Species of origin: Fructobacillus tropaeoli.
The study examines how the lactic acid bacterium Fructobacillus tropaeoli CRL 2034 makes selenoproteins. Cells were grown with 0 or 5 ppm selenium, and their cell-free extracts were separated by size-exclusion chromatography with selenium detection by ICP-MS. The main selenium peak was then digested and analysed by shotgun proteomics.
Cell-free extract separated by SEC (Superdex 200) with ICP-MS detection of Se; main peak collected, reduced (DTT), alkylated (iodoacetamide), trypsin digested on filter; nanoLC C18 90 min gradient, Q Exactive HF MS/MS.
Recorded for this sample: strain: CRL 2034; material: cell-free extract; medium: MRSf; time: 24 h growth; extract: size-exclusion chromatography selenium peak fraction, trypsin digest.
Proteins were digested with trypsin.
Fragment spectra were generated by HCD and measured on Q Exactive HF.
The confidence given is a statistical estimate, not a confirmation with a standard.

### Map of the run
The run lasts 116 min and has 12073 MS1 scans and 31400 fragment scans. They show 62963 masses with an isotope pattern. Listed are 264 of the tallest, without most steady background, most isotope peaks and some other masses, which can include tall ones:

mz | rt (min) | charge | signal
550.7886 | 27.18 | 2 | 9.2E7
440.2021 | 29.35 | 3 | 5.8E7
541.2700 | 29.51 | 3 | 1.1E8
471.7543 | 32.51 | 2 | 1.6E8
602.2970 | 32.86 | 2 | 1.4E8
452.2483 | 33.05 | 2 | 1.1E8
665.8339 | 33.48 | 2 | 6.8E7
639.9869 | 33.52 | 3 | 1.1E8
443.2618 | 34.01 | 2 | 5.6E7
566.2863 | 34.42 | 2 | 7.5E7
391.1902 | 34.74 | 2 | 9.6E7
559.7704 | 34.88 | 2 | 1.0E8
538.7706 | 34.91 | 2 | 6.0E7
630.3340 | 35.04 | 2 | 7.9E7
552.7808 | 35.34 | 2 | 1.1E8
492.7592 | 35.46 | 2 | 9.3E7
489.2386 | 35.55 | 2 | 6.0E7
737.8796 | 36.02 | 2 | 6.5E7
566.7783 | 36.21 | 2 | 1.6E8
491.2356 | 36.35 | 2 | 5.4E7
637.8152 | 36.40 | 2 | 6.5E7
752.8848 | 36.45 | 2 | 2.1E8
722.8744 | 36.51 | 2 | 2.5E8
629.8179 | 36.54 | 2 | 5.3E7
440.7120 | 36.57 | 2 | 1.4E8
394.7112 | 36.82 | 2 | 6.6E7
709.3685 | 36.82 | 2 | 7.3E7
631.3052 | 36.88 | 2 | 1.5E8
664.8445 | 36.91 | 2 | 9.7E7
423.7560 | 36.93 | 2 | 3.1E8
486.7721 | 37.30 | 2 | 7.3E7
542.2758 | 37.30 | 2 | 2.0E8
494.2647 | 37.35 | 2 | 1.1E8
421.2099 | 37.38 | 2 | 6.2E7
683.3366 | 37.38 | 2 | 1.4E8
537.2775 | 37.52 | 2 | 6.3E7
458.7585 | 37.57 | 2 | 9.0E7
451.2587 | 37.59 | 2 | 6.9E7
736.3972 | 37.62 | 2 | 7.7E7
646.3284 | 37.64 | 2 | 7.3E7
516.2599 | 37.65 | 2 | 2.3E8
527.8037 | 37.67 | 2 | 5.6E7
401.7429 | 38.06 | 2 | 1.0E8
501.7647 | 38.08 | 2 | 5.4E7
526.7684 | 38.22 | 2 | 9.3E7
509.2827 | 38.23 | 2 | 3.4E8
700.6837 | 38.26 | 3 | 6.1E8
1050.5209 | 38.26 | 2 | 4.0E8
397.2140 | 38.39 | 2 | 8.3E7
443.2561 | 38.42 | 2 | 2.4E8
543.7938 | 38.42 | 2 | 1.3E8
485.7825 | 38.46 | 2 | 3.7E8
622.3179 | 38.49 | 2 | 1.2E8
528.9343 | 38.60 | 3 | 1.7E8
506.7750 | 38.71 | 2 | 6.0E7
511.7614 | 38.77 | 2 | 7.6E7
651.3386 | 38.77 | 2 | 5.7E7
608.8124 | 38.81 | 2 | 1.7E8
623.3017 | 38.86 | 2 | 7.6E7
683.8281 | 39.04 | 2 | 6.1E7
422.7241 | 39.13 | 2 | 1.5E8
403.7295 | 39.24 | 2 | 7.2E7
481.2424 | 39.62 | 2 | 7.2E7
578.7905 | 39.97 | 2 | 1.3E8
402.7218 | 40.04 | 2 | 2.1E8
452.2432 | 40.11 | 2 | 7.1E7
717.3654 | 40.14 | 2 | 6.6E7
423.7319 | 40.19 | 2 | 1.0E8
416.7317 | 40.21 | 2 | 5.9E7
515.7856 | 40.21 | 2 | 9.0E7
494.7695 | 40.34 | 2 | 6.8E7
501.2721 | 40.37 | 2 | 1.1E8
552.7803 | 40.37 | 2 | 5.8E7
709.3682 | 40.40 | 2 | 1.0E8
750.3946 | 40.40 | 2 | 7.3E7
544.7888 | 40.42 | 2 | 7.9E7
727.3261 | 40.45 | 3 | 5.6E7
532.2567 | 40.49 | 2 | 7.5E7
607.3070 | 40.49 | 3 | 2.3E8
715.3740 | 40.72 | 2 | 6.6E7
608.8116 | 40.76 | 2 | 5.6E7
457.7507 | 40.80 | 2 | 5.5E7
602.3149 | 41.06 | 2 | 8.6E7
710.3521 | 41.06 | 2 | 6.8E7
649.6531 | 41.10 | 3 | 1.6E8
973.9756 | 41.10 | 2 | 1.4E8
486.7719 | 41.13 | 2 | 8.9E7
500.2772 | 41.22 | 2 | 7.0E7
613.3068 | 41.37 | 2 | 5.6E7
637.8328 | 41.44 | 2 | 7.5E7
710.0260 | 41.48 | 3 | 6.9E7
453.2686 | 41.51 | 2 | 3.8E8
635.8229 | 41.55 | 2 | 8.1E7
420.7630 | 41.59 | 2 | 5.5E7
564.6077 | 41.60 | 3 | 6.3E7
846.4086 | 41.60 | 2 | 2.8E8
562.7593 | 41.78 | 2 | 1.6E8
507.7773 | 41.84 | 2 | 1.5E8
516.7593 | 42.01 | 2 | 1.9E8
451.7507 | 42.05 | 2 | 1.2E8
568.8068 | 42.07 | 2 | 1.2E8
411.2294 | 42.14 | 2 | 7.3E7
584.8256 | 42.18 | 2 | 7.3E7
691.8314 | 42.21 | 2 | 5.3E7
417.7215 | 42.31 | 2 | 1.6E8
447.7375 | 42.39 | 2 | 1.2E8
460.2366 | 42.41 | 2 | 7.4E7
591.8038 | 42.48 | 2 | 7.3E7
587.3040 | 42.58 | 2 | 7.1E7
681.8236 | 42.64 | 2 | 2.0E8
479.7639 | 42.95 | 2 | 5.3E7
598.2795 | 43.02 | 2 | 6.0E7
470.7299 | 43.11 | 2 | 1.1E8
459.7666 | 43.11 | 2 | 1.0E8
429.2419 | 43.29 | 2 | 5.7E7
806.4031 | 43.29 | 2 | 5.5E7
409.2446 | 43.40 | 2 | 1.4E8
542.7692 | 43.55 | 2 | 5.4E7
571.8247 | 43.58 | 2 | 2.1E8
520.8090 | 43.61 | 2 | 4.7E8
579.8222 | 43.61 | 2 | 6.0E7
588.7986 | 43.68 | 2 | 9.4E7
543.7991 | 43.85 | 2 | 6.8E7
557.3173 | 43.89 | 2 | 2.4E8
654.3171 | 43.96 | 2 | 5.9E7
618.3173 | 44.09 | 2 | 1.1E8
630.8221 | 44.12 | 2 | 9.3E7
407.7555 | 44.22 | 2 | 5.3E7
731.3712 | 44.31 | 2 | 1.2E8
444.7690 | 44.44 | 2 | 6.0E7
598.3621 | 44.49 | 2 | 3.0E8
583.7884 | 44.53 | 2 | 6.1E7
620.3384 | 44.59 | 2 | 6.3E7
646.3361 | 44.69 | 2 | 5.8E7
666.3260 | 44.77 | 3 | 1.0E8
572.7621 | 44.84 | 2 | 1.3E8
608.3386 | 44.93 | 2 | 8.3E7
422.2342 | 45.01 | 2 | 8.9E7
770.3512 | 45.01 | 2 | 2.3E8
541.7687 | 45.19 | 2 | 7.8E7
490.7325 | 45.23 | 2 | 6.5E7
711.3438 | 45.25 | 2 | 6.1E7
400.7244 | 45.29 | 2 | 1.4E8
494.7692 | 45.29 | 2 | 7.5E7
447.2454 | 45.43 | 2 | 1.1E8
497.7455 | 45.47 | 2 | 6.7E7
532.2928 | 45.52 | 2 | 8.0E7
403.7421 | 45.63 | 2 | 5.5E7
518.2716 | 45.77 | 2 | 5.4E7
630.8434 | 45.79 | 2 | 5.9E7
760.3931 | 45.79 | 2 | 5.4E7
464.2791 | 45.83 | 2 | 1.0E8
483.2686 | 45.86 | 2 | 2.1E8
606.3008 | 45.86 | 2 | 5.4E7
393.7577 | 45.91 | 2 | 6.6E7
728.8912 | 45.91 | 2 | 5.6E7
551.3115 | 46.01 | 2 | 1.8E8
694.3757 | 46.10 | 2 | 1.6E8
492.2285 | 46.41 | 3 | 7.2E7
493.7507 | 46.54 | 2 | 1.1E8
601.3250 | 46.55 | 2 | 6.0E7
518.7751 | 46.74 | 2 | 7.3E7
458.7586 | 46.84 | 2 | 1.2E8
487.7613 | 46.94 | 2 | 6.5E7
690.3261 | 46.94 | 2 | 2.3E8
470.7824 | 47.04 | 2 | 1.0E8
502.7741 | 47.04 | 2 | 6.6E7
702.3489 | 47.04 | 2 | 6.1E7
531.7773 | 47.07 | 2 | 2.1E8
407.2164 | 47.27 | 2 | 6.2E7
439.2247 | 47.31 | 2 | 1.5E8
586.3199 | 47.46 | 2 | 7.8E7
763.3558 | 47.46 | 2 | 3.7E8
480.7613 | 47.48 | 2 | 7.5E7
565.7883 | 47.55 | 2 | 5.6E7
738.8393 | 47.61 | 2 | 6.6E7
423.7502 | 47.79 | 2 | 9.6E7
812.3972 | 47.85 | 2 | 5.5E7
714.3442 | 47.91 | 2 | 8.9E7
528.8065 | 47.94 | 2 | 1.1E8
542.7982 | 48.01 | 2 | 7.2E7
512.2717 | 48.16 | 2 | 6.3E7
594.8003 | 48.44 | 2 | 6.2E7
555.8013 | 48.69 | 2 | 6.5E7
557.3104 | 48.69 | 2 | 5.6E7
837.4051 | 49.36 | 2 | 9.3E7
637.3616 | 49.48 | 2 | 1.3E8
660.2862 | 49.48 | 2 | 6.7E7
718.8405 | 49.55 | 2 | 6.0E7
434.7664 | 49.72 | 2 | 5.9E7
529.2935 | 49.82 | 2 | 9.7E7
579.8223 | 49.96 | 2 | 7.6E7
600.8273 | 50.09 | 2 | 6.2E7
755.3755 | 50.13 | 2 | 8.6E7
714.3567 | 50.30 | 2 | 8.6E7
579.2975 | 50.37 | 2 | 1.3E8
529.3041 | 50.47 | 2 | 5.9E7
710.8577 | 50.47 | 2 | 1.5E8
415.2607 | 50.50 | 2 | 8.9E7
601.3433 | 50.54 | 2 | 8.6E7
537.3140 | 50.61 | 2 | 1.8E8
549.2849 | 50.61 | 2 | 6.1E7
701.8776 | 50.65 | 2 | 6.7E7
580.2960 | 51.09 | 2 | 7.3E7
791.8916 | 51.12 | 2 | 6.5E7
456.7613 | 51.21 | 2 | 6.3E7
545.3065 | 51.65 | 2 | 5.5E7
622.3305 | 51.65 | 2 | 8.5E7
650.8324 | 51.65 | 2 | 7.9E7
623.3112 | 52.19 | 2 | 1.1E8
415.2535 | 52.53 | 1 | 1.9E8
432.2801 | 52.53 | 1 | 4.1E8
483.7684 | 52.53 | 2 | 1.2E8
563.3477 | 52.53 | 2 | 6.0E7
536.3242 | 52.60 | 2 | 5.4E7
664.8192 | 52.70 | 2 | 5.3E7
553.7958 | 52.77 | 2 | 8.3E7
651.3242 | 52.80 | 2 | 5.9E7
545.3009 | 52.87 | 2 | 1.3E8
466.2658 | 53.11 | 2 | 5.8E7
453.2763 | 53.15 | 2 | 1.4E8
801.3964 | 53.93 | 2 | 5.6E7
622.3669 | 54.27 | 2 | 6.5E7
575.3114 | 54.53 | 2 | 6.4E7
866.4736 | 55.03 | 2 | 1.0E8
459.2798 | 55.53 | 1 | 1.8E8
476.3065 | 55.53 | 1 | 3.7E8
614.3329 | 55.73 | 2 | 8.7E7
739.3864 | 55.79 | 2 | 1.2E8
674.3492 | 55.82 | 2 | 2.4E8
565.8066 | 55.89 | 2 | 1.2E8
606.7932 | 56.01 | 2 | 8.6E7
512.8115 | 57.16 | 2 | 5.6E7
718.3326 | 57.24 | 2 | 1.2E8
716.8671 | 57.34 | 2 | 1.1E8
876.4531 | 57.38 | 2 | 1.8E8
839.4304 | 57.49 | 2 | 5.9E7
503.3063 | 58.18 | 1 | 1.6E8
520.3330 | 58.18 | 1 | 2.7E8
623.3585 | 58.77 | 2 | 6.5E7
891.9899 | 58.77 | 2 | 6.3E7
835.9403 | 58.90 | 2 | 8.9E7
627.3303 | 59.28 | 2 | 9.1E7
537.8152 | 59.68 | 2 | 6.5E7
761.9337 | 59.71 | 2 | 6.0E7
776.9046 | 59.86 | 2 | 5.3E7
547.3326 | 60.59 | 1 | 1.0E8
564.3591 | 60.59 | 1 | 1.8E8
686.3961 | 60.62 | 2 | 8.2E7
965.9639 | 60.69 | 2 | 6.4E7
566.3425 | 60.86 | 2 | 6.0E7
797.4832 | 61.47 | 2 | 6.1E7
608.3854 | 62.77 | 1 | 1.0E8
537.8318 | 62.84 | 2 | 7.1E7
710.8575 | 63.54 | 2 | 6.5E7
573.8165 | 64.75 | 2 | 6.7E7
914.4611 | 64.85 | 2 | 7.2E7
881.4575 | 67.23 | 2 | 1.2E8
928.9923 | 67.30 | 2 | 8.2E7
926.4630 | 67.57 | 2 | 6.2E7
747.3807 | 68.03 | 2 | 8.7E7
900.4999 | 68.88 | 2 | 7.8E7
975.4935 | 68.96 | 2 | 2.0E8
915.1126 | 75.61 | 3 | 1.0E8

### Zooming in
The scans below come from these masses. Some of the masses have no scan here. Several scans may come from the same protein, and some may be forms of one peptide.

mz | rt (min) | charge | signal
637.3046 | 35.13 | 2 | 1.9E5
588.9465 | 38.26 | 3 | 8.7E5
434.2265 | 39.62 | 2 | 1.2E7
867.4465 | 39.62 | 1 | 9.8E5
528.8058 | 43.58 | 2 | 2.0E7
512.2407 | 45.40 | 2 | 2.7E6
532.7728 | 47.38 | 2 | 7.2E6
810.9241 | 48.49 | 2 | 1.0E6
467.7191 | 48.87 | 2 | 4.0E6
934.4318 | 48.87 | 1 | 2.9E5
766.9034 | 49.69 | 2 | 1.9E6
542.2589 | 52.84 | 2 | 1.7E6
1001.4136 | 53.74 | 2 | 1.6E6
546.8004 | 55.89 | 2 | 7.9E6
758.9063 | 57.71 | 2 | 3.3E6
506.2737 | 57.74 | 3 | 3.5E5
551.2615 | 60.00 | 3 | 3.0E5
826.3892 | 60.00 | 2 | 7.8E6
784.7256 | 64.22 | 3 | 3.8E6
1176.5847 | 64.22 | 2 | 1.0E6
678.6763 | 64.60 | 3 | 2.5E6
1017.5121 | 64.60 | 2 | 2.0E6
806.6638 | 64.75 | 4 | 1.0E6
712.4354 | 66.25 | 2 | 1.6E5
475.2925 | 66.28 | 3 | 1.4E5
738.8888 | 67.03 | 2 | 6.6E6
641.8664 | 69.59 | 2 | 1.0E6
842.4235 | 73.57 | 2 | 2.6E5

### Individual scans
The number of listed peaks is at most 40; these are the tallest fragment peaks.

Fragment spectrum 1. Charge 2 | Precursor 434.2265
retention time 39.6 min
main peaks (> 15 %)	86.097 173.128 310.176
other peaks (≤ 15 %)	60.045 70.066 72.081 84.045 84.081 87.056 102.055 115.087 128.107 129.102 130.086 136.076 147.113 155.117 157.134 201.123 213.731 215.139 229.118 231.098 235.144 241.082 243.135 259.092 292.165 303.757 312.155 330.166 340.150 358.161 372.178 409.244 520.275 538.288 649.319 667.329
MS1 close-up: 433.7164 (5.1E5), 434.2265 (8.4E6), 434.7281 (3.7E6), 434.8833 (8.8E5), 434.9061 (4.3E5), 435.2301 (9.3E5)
Interpreted peaks: y1 at 147.113, y2 at 310.176, y3 at 409.244, y4 at 538.288, y5 at 667.329, b2 at 201.123, b3 at 330.166, y1-18 at 129.102, y1-17 at 130.086, y2-18 at 292.165, y4-18 at 520.275, y5-18 at 649.319, b3-18 at 312.155, a1 at 60.045, a2 at 173.128, LE-28 internal at 215.139, EV internal at 229.118, EE-28 internal at 231.098, EE-18 internal at 241.082, LE internal at 243.135, EE internal at 259.092, EEV-18 internal at 340.150, EEV internal at 358.161, LEE internal at 372.178, imm(V) at 72.081, imm(E-18) at 84.045, imm(K-17) at 84.081, imm(L/I) at 86.097, imm(E) at 102.055, imm(Y) at 136.076
Suggested sequence: SLEEVYK (99%)
Protein: Glutamyl-tRNA(Gln) amidotransferase subunit A (gatA, A0A3F3H016)

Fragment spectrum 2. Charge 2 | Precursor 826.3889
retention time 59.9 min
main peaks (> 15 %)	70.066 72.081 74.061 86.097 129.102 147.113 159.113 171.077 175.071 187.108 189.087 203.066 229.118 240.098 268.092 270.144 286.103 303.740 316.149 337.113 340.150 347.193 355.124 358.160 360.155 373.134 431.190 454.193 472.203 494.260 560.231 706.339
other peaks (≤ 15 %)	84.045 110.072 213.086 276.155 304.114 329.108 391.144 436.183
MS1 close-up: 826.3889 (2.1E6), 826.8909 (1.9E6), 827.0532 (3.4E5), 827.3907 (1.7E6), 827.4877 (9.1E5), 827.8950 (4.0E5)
Interpreted peaks: y1 at 147.113, y2 at 276.155, y3 at 347.193, y4 at 494.260, y6 at 706.339, b2 at 203.066, b3 at 304.114, b4 at 391.144, y1-18 at 129.102, b3-18 at 286.103, b4-18 at 373.134, b5-18 at 472.203, a2 at 175.071, SV-28 internal at 159.113, ST-18 internal at 171.077, SV internal at 187.108, ST internal at 189.087, PD internal at 213.086, VE internal at 229.118, SVE internal at 316.149, ELD-18 internal at 340.150, ELD internal at 358.160, PDF internal at 360.155, PDFA internal at 431.190, PDFAE internal at 560.231, imm(P) at 70.066, imm(V) at 72.081, imm(T) at 74.061, imm(E-18) at 84.045, imm(L/I) at 86.097
Suggested sequence: DSTSVELDVPDFAEK (99%)
Protein: Glutamyl-tRNA(Gln) amidotransferase subunit A (gatA, A0A3F3H016)

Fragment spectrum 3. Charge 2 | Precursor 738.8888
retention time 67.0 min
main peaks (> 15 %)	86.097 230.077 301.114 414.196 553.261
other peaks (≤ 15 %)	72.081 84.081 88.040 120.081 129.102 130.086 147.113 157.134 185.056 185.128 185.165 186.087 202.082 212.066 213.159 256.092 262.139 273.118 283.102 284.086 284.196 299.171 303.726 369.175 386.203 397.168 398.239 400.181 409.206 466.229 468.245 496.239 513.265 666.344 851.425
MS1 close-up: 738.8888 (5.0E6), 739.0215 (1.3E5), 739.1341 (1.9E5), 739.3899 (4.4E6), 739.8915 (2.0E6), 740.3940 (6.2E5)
Interpreted peaks: y1 at 147.113, y2 at 262.139, y3 at 409.206, y4 at 466.229, y5 at 553.261, y6 at 666.344, y8 at 851.425, b2 at 230.077, b3 at 301.114, b4 at 414.196, b5 at 513.265, y1-18 at 129.102, y1-17 at 130.086, b2-18 at 212.066, b3-18 at 283.102, b3-17 at 284.086, b4-17 at 397.168, b5-17 at 496.239, a1 at 88.040, a2 at 202.082, a3 at 273.118, a4 at 386.203, AL-28 internal at 157.134, AL internal at 185.128, LV-28 internal at 185.165, NA internal at 186.087, LV internal at 213.159, ALV internal at 284.196, NAL internal at 299.171, NALV internal at 398.239, imm(V) at 72.081, imm(K-17) at 84.081, imm(L/I) at 86.097, imm(F) at 120.081
Suggested sequence: DNALVLNAISGFDK (99%)
Protein: Glutamyl-tRNA(Gln) amidotransferase subunit A (gatA, A0A3F3H016)

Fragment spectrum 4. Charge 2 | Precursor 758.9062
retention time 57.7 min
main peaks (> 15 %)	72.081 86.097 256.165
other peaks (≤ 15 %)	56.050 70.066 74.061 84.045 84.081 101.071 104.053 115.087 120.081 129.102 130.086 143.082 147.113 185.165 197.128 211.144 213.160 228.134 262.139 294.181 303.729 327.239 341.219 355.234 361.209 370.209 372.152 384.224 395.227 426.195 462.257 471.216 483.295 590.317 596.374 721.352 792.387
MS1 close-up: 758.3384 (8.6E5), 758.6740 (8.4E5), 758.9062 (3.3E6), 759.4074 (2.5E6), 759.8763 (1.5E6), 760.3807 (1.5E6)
Interpreted peaks: y1 at 147.113, y2 at 262.139, y3 at 361.209, y4 at 462.257, y6 at 590.317, y7 at 721.352, y8 at 792.387, b2 at 143.082, b3 at 256.165, b4 at 355.234, b5 at 483.295, b6 at 596.374, y1-18 at 129.102, y1-17 at 130.086, a2 at 115.087, a4 at 327.239, IV-28 internal at 185.165, IV internal at 213.160, VQ internal at 228.134, IVQ internal at 341.219, imm(V) at 72.081, imm(T) at 74.061, imm(E-18) at 84.045, imm(K-17) at 84.081, imm(L/I) at 86.097, imm(Q) at 101.071, imm(M) at 104.053
Suggested sequence: AAIVQLEAMGATVDK (99%)
Protein: Glutamyl-tRNA(Gln) amidotransferase subunit A (gatA, A0A3F3H016)

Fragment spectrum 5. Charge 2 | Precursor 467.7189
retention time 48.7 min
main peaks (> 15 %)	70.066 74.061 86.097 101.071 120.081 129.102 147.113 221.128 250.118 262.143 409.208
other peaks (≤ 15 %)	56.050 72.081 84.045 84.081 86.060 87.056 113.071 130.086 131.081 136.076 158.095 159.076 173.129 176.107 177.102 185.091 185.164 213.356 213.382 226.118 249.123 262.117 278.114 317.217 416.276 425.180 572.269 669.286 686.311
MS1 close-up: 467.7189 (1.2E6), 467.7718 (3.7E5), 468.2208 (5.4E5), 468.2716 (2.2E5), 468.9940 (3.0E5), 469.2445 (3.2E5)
Interpreted peaks: y1 at 147.113, y2 at 262.143, y3 at 409.208, y4 at 572.269, y5 at 686.311, b2 at 249.123, y1-18 at 129.102, y1-17 at 130.086, y5-17 at 669.286, a1 at 74.061, a2 at 221.128, NY-28 internal at 250.118, FN internal at 262.117, NY internal at 278.114, FNY internal at 425.180, imm(K-17) at 84.081, imm(N) at 87.056, imm(F) at 120.081, imm(Y) at 136.076
Suggested sequence: TFNYFDK (99%)
Protein: Glutamyl-tRNA(Gln) amidotransferase subunit A (gatA, A0A3F3H016)

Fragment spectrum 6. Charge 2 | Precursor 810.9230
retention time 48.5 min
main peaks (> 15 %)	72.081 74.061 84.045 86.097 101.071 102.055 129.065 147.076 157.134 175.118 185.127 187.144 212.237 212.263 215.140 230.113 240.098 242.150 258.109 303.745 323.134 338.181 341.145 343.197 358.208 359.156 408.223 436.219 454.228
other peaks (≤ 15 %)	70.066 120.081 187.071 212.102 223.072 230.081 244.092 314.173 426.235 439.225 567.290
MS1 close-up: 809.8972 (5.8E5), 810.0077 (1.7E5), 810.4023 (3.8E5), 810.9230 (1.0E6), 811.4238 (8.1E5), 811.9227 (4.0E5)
Interpreted peaks: y1 at 175.118, y2 at 338.181, y3 at 439.225, y4 at 567.290, b2 at 258.109, b3 at 359.156, b2-18 at 240.098, b3-18 at 341.145, b4-18 at 454.228, a1 at 102.055, a2 at 230.113, TL-28 internal at 187.144, TL internal at 215.140, LQ internal at 242.150, QTL internal at 343.197, imm(V) at 72.081, imm(T) at 74.061, imm(E-18) at 84.045, imm(L/I) at 86.097, imm(Q) at 101.071
Suggested sequence: EQTLQLVNQQTYR (99%)
Protein: D-alanyl-D-alanine carboxypeptidase (DacC) (R53137_KAKDMLNK_00206, A0ABM9MN21)

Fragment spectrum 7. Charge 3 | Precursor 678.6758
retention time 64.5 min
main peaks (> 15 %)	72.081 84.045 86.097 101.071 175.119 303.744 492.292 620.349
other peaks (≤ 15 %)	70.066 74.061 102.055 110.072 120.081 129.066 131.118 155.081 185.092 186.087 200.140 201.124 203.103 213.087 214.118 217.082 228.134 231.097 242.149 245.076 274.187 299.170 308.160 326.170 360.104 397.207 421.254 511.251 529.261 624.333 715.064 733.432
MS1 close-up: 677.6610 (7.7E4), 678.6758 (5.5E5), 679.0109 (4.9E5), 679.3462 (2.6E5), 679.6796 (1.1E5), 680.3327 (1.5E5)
Interpreted peaks: y1 at 175.119, y2 at 274.187, y3 at 421.254, y4 at 492.292, y5 at 620.349, y6 at 733.432, b2 at 231.097, b5 at 529.261, b2-18 at 213.087, b3-18 at 326.170, b4-18 at 397.207, b5-18 at 511.251, b6-18 at 624.333, a1 at 102.055, a2 at 203.103, AN internal at 186.087, NI-28 internal at 200.140, TD internal at 217.082, NI internal at 228.134, IQ internal at 242.149, DE internal at 245.076, LAN internal at 299.170, DED internal at 360.104, imm(V) at 72.081, imm(T) at 74.061, imm(E-18) at 84.045, imm(L/I) at 86.097, imm(Q) at 101.071, imm(F) at 120.081
Suggested sequence: ETLANIQATDEDLQAFVR (90%)
Protein: Glutamyl-tRNA(Gln) amidotransferase subunit A (gatA, A0A3F3H016)

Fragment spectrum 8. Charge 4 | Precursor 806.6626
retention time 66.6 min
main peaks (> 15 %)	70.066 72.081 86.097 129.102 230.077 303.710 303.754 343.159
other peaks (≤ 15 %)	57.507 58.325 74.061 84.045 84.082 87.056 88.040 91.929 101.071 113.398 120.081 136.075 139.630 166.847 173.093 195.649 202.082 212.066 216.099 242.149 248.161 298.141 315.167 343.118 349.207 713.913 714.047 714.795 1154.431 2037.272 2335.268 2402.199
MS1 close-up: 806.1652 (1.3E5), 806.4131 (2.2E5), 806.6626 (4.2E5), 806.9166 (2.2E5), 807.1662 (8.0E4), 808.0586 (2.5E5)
Interpreted peaks: y1(2+) at 74.061, y2 at 248.161, y3 at 349.207, b2 at 230.077, b3 at 343.159, y1-18 at 129.102, b2-18 at 212.066, a1 at 88.040, a2 at 202.082, a3 at 315.167, AT internal at 173.093, GAS internal at 216.099, imm(P) at 70.066, imm(V) at 72.081, imm(E-18) at 84.045, imm(K-17) at 84.082, imm(L/I) at 86.097, imm(N) at 87.056, imm(F) at 120.081, imm(Y) at 136.075
Suggested sequence: DNIATN[Deamidated]GLETTGASHILSGFKPVYDATVTTK via the M+1 peak (50%); or DNIATNGLETTGASHILSGFKPVYDATVTTK via the M+2 peak (10%); or other (40%)
Protein: Glutamyl-tRNA(Gln) amidotransferase subunit A (gatA, A0A3F3H016), if the peptide is right

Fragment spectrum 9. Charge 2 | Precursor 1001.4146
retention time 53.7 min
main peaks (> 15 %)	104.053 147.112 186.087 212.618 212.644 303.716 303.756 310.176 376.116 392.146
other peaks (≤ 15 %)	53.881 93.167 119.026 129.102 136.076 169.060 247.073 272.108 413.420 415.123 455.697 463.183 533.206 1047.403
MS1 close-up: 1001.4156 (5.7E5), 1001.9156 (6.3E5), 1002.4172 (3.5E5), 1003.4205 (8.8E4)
Interpreted peaks: y1 at 147.112, y2 at 310.176, b2 at 186.087, y1-18 at 129.102, b2-17 at 169.060, b4-17 at 415.123, MDE internal at 376.116, DEF internal at 392.146, DEFA internal at 463.183, imm(M) at 104.053, imm(Y) at 136.076
Suggested sequence: ANMDEFAMGGSTETSYYK (60%); or other (40%)
Protein: Glutamyl-tRNA(Gln) amidotransferase subunit A (gatA, A0A3F3H016), if the peptide is right

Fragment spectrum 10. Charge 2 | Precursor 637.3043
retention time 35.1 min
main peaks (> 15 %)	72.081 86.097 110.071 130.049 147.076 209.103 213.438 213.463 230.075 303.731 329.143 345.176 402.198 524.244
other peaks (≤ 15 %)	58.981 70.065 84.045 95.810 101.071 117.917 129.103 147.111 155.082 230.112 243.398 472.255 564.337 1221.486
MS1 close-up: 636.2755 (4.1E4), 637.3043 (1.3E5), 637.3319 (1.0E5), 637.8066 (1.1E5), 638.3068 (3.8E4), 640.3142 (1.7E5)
Interpreted peaks: y1 at 147.076, y3 at 345.176, y4 at 402.198, b2 at 230.075, b3 at 329.143, y1-17 at 130.049, y2-18 at 230.112, imm(P) at 70.065, imm(V) at 72.081, imm(Q-17) at 84.045, imm(Q) at 101.071
Suggested sequence: NDVQTQSVGPTQ (90%)
Protein: D-alanyl-D-alanine carboxypeptidase (DacC) (R53137_KAKDMLNK_00206, A0ABM9MN21)

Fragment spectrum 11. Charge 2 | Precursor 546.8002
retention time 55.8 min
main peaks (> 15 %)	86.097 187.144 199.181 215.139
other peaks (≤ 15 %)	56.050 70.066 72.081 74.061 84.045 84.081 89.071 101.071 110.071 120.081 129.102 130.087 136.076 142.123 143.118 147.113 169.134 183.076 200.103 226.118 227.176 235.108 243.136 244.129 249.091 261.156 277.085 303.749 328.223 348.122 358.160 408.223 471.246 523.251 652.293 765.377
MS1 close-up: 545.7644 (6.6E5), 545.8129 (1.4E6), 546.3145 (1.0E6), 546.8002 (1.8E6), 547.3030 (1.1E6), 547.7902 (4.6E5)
Interpreted peaks: y1 at 147.113, y2 at 261.156, y3 at 408.223, y4 at 523.251, y5 at 652.293, y6 at 765.377, b2 at 215.139, b3 at 328.223, y1-18 at 129.102, y1-17 at 130.087, y2-17 at 244.129, a1 at 74.061, a2 at 187.144, LI-28 internal at 199.181, LI internal at 227.176, IE internal at 243.136, IED internal at 358.160, IIED internal at 471.246, imm(E-18) at 84.045, imm(K-17) at 84.081, imm(L/I) at 86.097, imm(F) at 120.081
Suggested sequence: TLIIEDFNK (99%)
Protein: Glutamyl-tRNA(Gln) amidotransferase subunit A (gatA, A0A3F3H016)

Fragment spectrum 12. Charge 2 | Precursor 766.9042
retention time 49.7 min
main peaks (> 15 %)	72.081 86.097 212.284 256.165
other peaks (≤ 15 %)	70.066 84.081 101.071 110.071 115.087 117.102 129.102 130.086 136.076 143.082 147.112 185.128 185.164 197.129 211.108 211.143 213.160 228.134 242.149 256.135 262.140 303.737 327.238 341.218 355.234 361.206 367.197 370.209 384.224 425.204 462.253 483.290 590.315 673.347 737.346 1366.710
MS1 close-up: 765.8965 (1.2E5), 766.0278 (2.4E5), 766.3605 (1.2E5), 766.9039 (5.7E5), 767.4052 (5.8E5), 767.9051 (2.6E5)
Relative to scan 4, this peptide measures about 16.00 Da heavier. Shared peaks include scan 4's b3, b4, b5, y1, y2, y3, y4 and y6. Shifted by that mass: scan 4's y7 to 737.346.
Interpreted peaks: y1 at 147.112, y2 at 262.140, y3 at 361.206, y4 at 462.253, y6 at 590.315, y7 at 737.346, b2 at 143.082, b3 at 256.165, b4 at 355.234, b5 at 483.290, y1-18 at 129.102, y1-17 at 130.086, y7-64 at 673.347, a2 at 115.087, a4 at 327.238, AI internal at 185.128, IV-28 internal at 185.164, IV internal at 213.160, VQ internal at 228.134, QL internal at 242.149, IVQ internal at 341.218, imm(V) at 72.081, imm(K-17) at 84.081, imm(L/I) at 86.097, imm(Q) at 101.071
Suggested sequence: AAIVQLEAM[Oxidation]GATVDK (99%)
Protein: Glutamyl-tRNA(Gln) amidotransferase subunit A (gatA, A0A3F3H016)

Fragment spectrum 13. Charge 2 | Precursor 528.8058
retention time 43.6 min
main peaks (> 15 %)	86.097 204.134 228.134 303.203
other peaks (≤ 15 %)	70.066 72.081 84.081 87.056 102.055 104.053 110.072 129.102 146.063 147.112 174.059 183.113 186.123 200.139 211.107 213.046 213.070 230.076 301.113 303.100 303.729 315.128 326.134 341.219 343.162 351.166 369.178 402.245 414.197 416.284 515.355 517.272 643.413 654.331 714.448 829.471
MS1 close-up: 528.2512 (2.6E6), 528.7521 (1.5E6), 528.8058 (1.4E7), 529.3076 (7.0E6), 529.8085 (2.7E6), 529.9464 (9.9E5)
Interpreted peaks: y1 at 147.112, y2 at 204.134, y3 at 303.203, y4 at 416.284, y5 at 515.355, y7 at 643.413, y8 at 714.448, y9 at 829.471, b2 at 228.134, b3 at 343.162, b4 at 414.197, y1-18 at 129.102, y2-18 at 186.123, b2-17 at 211.107, b3-17 at 326.134, a2 at 200.139, ND internal at 230.076, NDA internal at 301.113, DAGA internal at 315.128, GAVI internal at 341.219, imm(V) at 72.081, imm(K-17) at 84.081, imm(L/I) at 86.097, imm(N) at 87.056
Suggested sequence: LNDAGAVIVGK (99%)
Protein: Glutamyl-tRNA(Gln) amidotransferase subunit A (gatA, A0A3F3H016)

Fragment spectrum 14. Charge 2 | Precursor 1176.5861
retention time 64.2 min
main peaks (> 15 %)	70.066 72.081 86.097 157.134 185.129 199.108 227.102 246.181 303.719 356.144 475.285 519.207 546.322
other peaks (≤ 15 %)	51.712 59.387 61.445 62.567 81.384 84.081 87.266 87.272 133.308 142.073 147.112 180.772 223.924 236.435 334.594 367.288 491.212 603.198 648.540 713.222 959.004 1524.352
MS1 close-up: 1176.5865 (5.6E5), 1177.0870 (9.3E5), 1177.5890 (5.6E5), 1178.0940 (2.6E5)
Interpreted peaks: y1 at 147.112, y2 at 246.181, y4 at 475.285, y5 at 546.322, b2 at 185.129, a2 at 157.134, PE-28 internal at 199.108, PE internal at 227.102, PEE internal at 356.144, PEEY internal at 519.207, imm(P) at 70.066, imm(V) at 72.081, imm(K-17) at 84.081, imm(L/I) at 86.097
Suggested sequence: IAVPEEYFQEGISDEVATQVK (90%)
Protein: Glutamyl-tRNA(Gln) amidotransferase subunit A (gatA, A0A3F3H016)

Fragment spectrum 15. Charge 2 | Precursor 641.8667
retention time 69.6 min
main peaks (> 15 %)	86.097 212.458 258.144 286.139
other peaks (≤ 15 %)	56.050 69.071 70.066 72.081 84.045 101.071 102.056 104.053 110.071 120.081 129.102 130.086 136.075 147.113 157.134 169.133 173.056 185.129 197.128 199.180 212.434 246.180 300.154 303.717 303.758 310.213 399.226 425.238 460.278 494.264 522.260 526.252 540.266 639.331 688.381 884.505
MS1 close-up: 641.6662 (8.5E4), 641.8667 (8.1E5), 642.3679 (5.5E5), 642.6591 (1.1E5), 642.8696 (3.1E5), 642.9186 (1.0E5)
Interpreted peaks: y1 at 147.113, y2 at 246.180, y4 at 460.278, y6 at 688.381, y8 at 884.505, b2 at 173.056, b3 at 286.139, b4 at 399.226, y1-18 at 129.102, y1-17 at 130.086, a3 at 258.144, PV-28 internal at 169.133, PV internal at 197.128, IPV internal at 310.213, PVID internal at 425.238, PVIDD internal at 540.266, PVIDDV internal at 639.331, imm(P) at 70.066, imm(V) at 72.081, imm(L/I) at 86.097
Suggested sequence: DGLIPVIDDVVK (99%)
Protein: Ribosome maturation factor RimM (rimM, A0A3F3H6E1)

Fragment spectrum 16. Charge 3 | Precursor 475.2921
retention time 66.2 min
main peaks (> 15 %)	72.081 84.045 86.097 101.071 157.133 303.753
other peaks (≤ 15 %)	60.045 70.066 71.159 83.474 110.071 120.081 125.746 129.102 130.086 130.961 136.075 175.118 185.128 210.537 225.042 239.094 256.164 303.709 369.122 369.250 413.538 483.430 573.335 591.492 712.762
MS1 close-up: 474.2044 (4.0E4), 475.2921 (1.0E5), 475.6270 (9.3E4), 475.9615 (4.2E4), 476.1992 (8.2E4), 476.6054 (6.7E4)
Interpreted peaks: y5 at 573.335, b2 at 185.128, b3 at 256.164, b4 at 369.250, y1-18 at 129.102, y1-17 at 130.086, a2 at 157.133, imm(V) at 72.081, imm(Q-17) at 84.045, imm(L/I) at 86.097, imm(Q) at 101.071
Suggested sequence: LAALVQAALAQVQK (90%)
Protein: Flavodoxin (FTRO_0012330, A0A3F3H0N7)

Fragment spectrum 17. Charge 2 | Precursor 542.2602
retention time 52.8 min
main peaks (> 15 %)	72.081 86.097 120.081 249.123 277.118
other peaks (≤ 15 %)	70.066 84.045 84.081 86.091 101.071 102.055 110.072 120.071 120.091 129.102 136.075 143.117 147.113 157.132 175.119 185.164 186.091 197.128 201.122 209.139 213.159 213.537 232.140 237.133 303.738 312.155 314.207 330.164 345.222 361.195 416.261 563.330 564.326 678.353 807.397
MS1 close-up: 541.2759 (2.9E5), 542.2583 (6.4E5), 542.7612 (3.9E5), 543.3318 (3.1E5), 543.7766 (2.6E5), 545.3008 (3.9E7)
Interpreted peaks: y1 at 175.119, y2 at 232.140, y3 at 345.222, y4 at 416.261, y5 at 563.330, y6 at 678.353, y7 at 807.397, b2 at 277.118, a2 at 249.123, imm(E-18) at 84.045, imm(L/I) at 86.097, imm(E) at 102.055, imm(F) at 120.081
Suggested sequence: FEEDFALGR (99%)
Protein: Probable 2-(5''-triphosphoribosyl)-3'-dephosphocoenzyme-A synthase (citXG, A0A3F3H666)

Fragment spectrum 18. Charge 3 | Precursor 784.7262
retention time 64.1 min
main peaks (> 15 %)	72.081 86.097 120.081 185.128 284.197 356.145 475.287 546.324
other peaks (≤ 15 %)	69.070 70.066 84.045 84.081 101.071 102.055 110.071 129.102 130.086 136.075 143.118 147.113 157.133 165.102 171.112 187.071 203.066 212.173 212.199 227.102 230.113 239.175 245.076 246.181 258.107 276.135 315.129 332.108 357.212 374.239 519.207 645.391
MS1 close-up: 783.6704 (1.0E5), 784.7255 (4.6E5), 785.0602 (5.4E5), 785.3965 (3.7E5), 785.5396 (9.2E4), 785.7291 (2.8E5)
The same neutral mass as scan 14, in a different charge state and at about the same time. Recurring here: that scan's b2, y1, y2, y4 and y5.
Interpreted peaks: y1 at 147.113, y2 at 246.181, y3 at 374.239, y4 at 475.287, y5 at 546.324, y6 at 645.391, b2 at 185.128, b3 at 284.197, y1-18 at 129.102, y1-17 at 130.086, y3-17 at 357.212, a2 at 157.133, AV-28 internal at 143.118, AV internal at 171.112, EG internal at 187.071, SD internal at 203.066, PE internal at 227.102, TQ internal at 230.113, DE internal at 245.076, QE internal at 258.107, FQ internal at 276.135, QEG internal at 315.129, SDE internal at 332.108, PEE internal at 356.145, PEEY internal at 519.207, imm(P) at 70.066, imm(V) at 72.081, imm(E-18) at 84.045, imm(K-17) at 84.081, imm(L/I) at 86.097, imm(Q) at 101.071, imm(E) at 102.055, imm(F) at 120.081, imm(Y) at 136.075
Suggested sequence: IAVPEEYFQEGISDEVATQVK (90%)
Protein: Glutamyl-tRNA(Gln) amidotransferase subunit A (gatA, A0A3F3H016)

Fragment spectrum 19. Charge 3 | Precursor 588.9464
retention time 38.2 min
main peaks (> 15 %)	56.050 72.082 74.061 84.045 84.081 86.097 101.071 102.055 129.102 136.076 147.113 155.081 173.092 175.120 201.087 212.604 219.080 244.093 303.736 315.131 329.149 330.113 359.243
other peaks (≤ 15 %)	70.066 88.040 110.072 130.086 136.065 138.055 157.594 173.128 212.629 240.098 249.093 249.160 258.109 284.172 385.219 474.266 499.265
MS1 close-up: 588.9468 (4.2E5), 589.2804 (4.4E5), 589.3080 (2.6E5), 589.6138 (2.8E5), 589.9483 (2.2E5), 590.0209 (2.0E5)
Interpreted peaks: y1 at 147.113, y1(2+) at 74.061, y2 at 284.172, y3 at 385.219, y4 at 499.265, b2 at 201.087, b3 at 329.149, y1-18 at 129.102, y1-17 at 130.086, a2 at 173.092, imm(V) at 72.082, imm(E-18) at 84.045, imm(K-17) at 84.081, imm(L/I) at 86.097, imm(D) at 88.040, imm(Q) at 101.071, imm(E) at 102.055, imm(H) at 110.072, imm(Y) at 136.076
Suggested sequence: AEQAM[Oxidation]YLATDGVNTHK (90%)
Protein: Probable 2-(5''-triphosphoribosyl)-3'-dephosphocoenzyme-A synthase (citXG, A0A3F3H666)

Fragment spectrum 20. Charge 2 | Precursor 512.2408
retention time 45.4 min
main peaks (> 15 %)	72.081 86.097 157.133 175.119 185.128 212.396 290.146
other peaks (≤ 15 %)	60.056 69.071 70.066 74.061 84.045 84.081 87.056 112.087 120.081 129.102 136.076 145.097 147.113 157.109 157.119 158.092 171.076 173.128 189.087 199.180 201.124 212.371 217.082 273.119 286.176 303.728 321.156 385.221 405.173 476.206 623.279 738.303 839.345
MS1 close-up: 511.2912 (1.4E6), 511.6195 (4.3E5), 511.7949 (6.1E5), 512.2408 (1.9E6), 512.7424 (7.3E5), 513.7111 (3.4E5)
Interpreted peaks: y1 at 175.119, y2 at 290.146, y3 at 405.173, y4 at 476.206, y5 at 623.279, y6 at 738.303, y7 at 839.345, b2 at 185.128, b3 at 286.176, y1-18 at 157.109, y1-17 at 158.092, y2-17 at 273.119, a2 at 157.133, TD-28 internal at 189.087, TD internal at 217.082, imm(T) at 74.061, imm(L/I) at 86.097, imm(R-17) at 112.087, imm(F) at 120.081
Suggested sequence: AITDFADDR (99%)
Protein: Ribosome maturation factor RimM (rimM, A0A3F3H6E1)

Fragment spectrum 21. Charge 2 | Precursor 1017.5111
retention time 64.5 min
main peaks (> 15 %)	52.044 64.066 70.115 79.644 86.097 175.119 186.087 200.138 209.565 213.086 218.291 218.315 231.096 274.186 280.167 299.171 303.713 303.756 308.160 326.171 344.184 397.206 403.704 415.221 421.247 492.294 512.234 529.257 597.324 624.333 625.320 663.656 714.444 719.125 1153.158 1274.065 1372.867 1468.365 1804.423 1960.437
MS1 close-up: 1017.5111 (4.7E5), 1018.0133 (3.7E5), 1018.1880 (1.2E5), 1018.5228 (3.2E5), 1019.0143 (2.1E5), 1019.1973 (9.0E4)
Same neutral mass as scan 7, at another charge and at about the same time. Shared peaks include scan 7's b2, b5, y1, y2 and y4.
Interpreted peaks: y1 at 175.119, y2 at 274.186, y4 at 492.294, b2 at 231.096, b3 at 344.184, b4 at 415.221, b5 at 529.257, b2-18 at 213.086, b3-18 at 326.171, b4-18 at 397.206, b5-17 at 512.234, b6-18 at 624.333, b6-17 at 625.320, AN internal at 186.087, LAN internal at 299.171, imm(L/I) at 86.097
Suggested sequence: ETLANIQATDEDLQAFVR (90%)
Protein: Glutamyl-tRNA(Gln) amidotransferase subunit A (gatA, A0A3F3H016)

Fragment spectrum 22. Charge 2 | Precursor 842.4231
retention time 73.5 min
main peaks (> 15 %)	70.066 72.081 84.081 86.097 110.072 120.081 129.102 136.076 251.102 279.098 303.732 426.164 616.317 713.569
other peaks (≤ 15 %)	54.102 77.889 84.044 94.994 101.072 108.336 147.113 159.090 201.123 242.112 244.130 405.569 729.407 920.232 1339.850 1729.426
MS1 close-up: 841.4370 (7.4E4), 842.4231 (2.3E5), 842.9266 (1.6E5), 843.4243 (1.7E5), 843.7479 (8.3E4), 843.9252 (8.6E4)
Interpreted peaks: y5 at 616.317, y6 at 729.407, b2 at 279.098, b3 at 426.164, a2 at 251.102, VT internal at 201.123, imm(P) at 70.066, imm(V) at 72.081, imm(L/I) at 86.097, imm(F) at 120.081, imm(Y) at 136.076, imm(W) at 159.090
Suggested sequence: DYFVTDLTLPAWSR (90%)
Protein: Probable 2-(5''-triphosphoribosyl)-3'-dephosphocoenzyme-A synthase (citXG, A0A3F3H666)

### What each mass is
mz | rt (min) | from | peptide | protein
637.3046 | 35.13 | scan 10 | NDVQTQSVGPTQ | D-alanyl-D-alanine carboxypeptidase (DacC) (A0ABM9MN21)
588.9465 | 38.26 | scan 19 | AEQAM[Oxidation]YLATDGVNTHK | citXG
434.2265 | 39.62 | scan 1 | SLEEVYK | gatA
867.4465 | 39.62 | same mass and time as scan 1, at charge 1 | SLEEVYK | gatA
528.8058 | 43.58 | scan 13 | LNDAGAVIVGK | gatA
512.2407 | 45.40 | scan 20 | AITDFADDR | rimM
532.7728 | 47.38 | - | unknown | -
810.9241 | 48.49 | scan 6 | EQTLQLVNQQTYR | D-alanyl-D-alanine carboxypeptidase (DacC) (A0ABM9MN21)
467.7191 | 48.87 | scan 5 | TFNYFDK | gatA
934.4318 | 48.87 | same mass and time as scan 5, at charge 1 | TFNYFDK | gatA
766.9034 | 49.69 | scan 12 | AAIVQLEAM[Oxidation]GATVDK | gatA
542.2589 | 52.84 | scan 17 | FEEDFALGR | citXG
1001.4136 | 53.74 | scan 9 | ANMDEFAMGGSTETSYYK (uncertain) | gatA, if the peptide is right
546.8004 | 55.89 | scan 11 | TLIIEDFNK | gatA
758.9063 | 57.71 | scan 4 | AAIVQLEAMGATVDK | gatA
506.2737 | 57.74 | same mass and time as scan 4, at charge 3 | AAIVQLEAMGATVDK | gatA
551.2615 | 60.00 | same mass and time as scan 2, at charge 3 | DSTSVELDVPDFAEK | gatA
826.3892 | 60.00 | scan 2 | DSTSVELDVPDFAEK | gatA
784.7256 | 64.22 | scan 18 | IAVPEEYFQEGISDEVATQVK | gatA
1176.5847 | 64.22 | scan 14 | IAVPEEYFQEGISDEVATQVK | gatA
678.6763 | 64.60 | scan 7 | ETLANIQATDEDLQAFVR | gatA
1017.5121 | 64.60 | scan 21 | ETLANIQATDEDLQAFVR | gatA
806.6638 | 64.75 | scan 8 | DNIATN[Deamidated]GLETTGASHILSGFKPVYDATVTTK via the M+1 peak (uncertain) | gatA, if the peptide is right
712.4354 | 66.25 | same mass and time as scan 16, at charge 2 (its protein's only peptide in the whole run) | LAALVQAALAQVQK | Flavodoxin (A0A3F3H0N7) (rests on one peptide)
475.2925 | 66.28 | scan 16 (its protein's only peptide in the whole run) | LAALVQAALAQVQK | Flavodoxin (A0A3F3H0N7) (rests on one peptide)
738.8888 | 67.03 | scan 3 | DNALVLNAISGFDK | gatA
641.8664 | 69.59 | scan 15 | DGLIPVIDDVVK | rimM
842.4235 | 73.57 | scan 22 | DYFVTDLTLPAWSR | citXG

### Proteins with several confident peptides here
- Scans 1, 2, 3, 4, 5, 7, 11, 12, 13, 14, 18 and 21: 9 peptides of Glutamyl-tRNA(Gln) amidotransferase subunit A (gatA, A0A3F3H016). These scans cover residues 2-8, 30-47, 110-120, 221-234, 236-250, 260-295, 337-343 and 382-390 of its 487 residues. Scans 8 and 9 may belong here too.
- Scans 6 and 10: 2 peptides of D-alanyl-D-alanine carboxypeptidase (DacC) (R53137_KAKDMLNK_00206, A0ABM9MN21). These scans cover residues 60-71 and 442-454 of its 469 residues.
- Scans 15 and 20: 2 peptides of Ribosome maturation factor RimM (rimM, A0A3F3H6E1). These scans cover residues 26-34 and 142-153 of its 175 residues.
- Scans 17, 19 and 22: 3 peptides of Probable 2-(5''-triphosphoribosyl)-3'-dephosphocoenzyme-A synthase (citXG, A0A3F3H666). These scans cover residues 111-119, 178-191 and 271-286 of its 471 residues.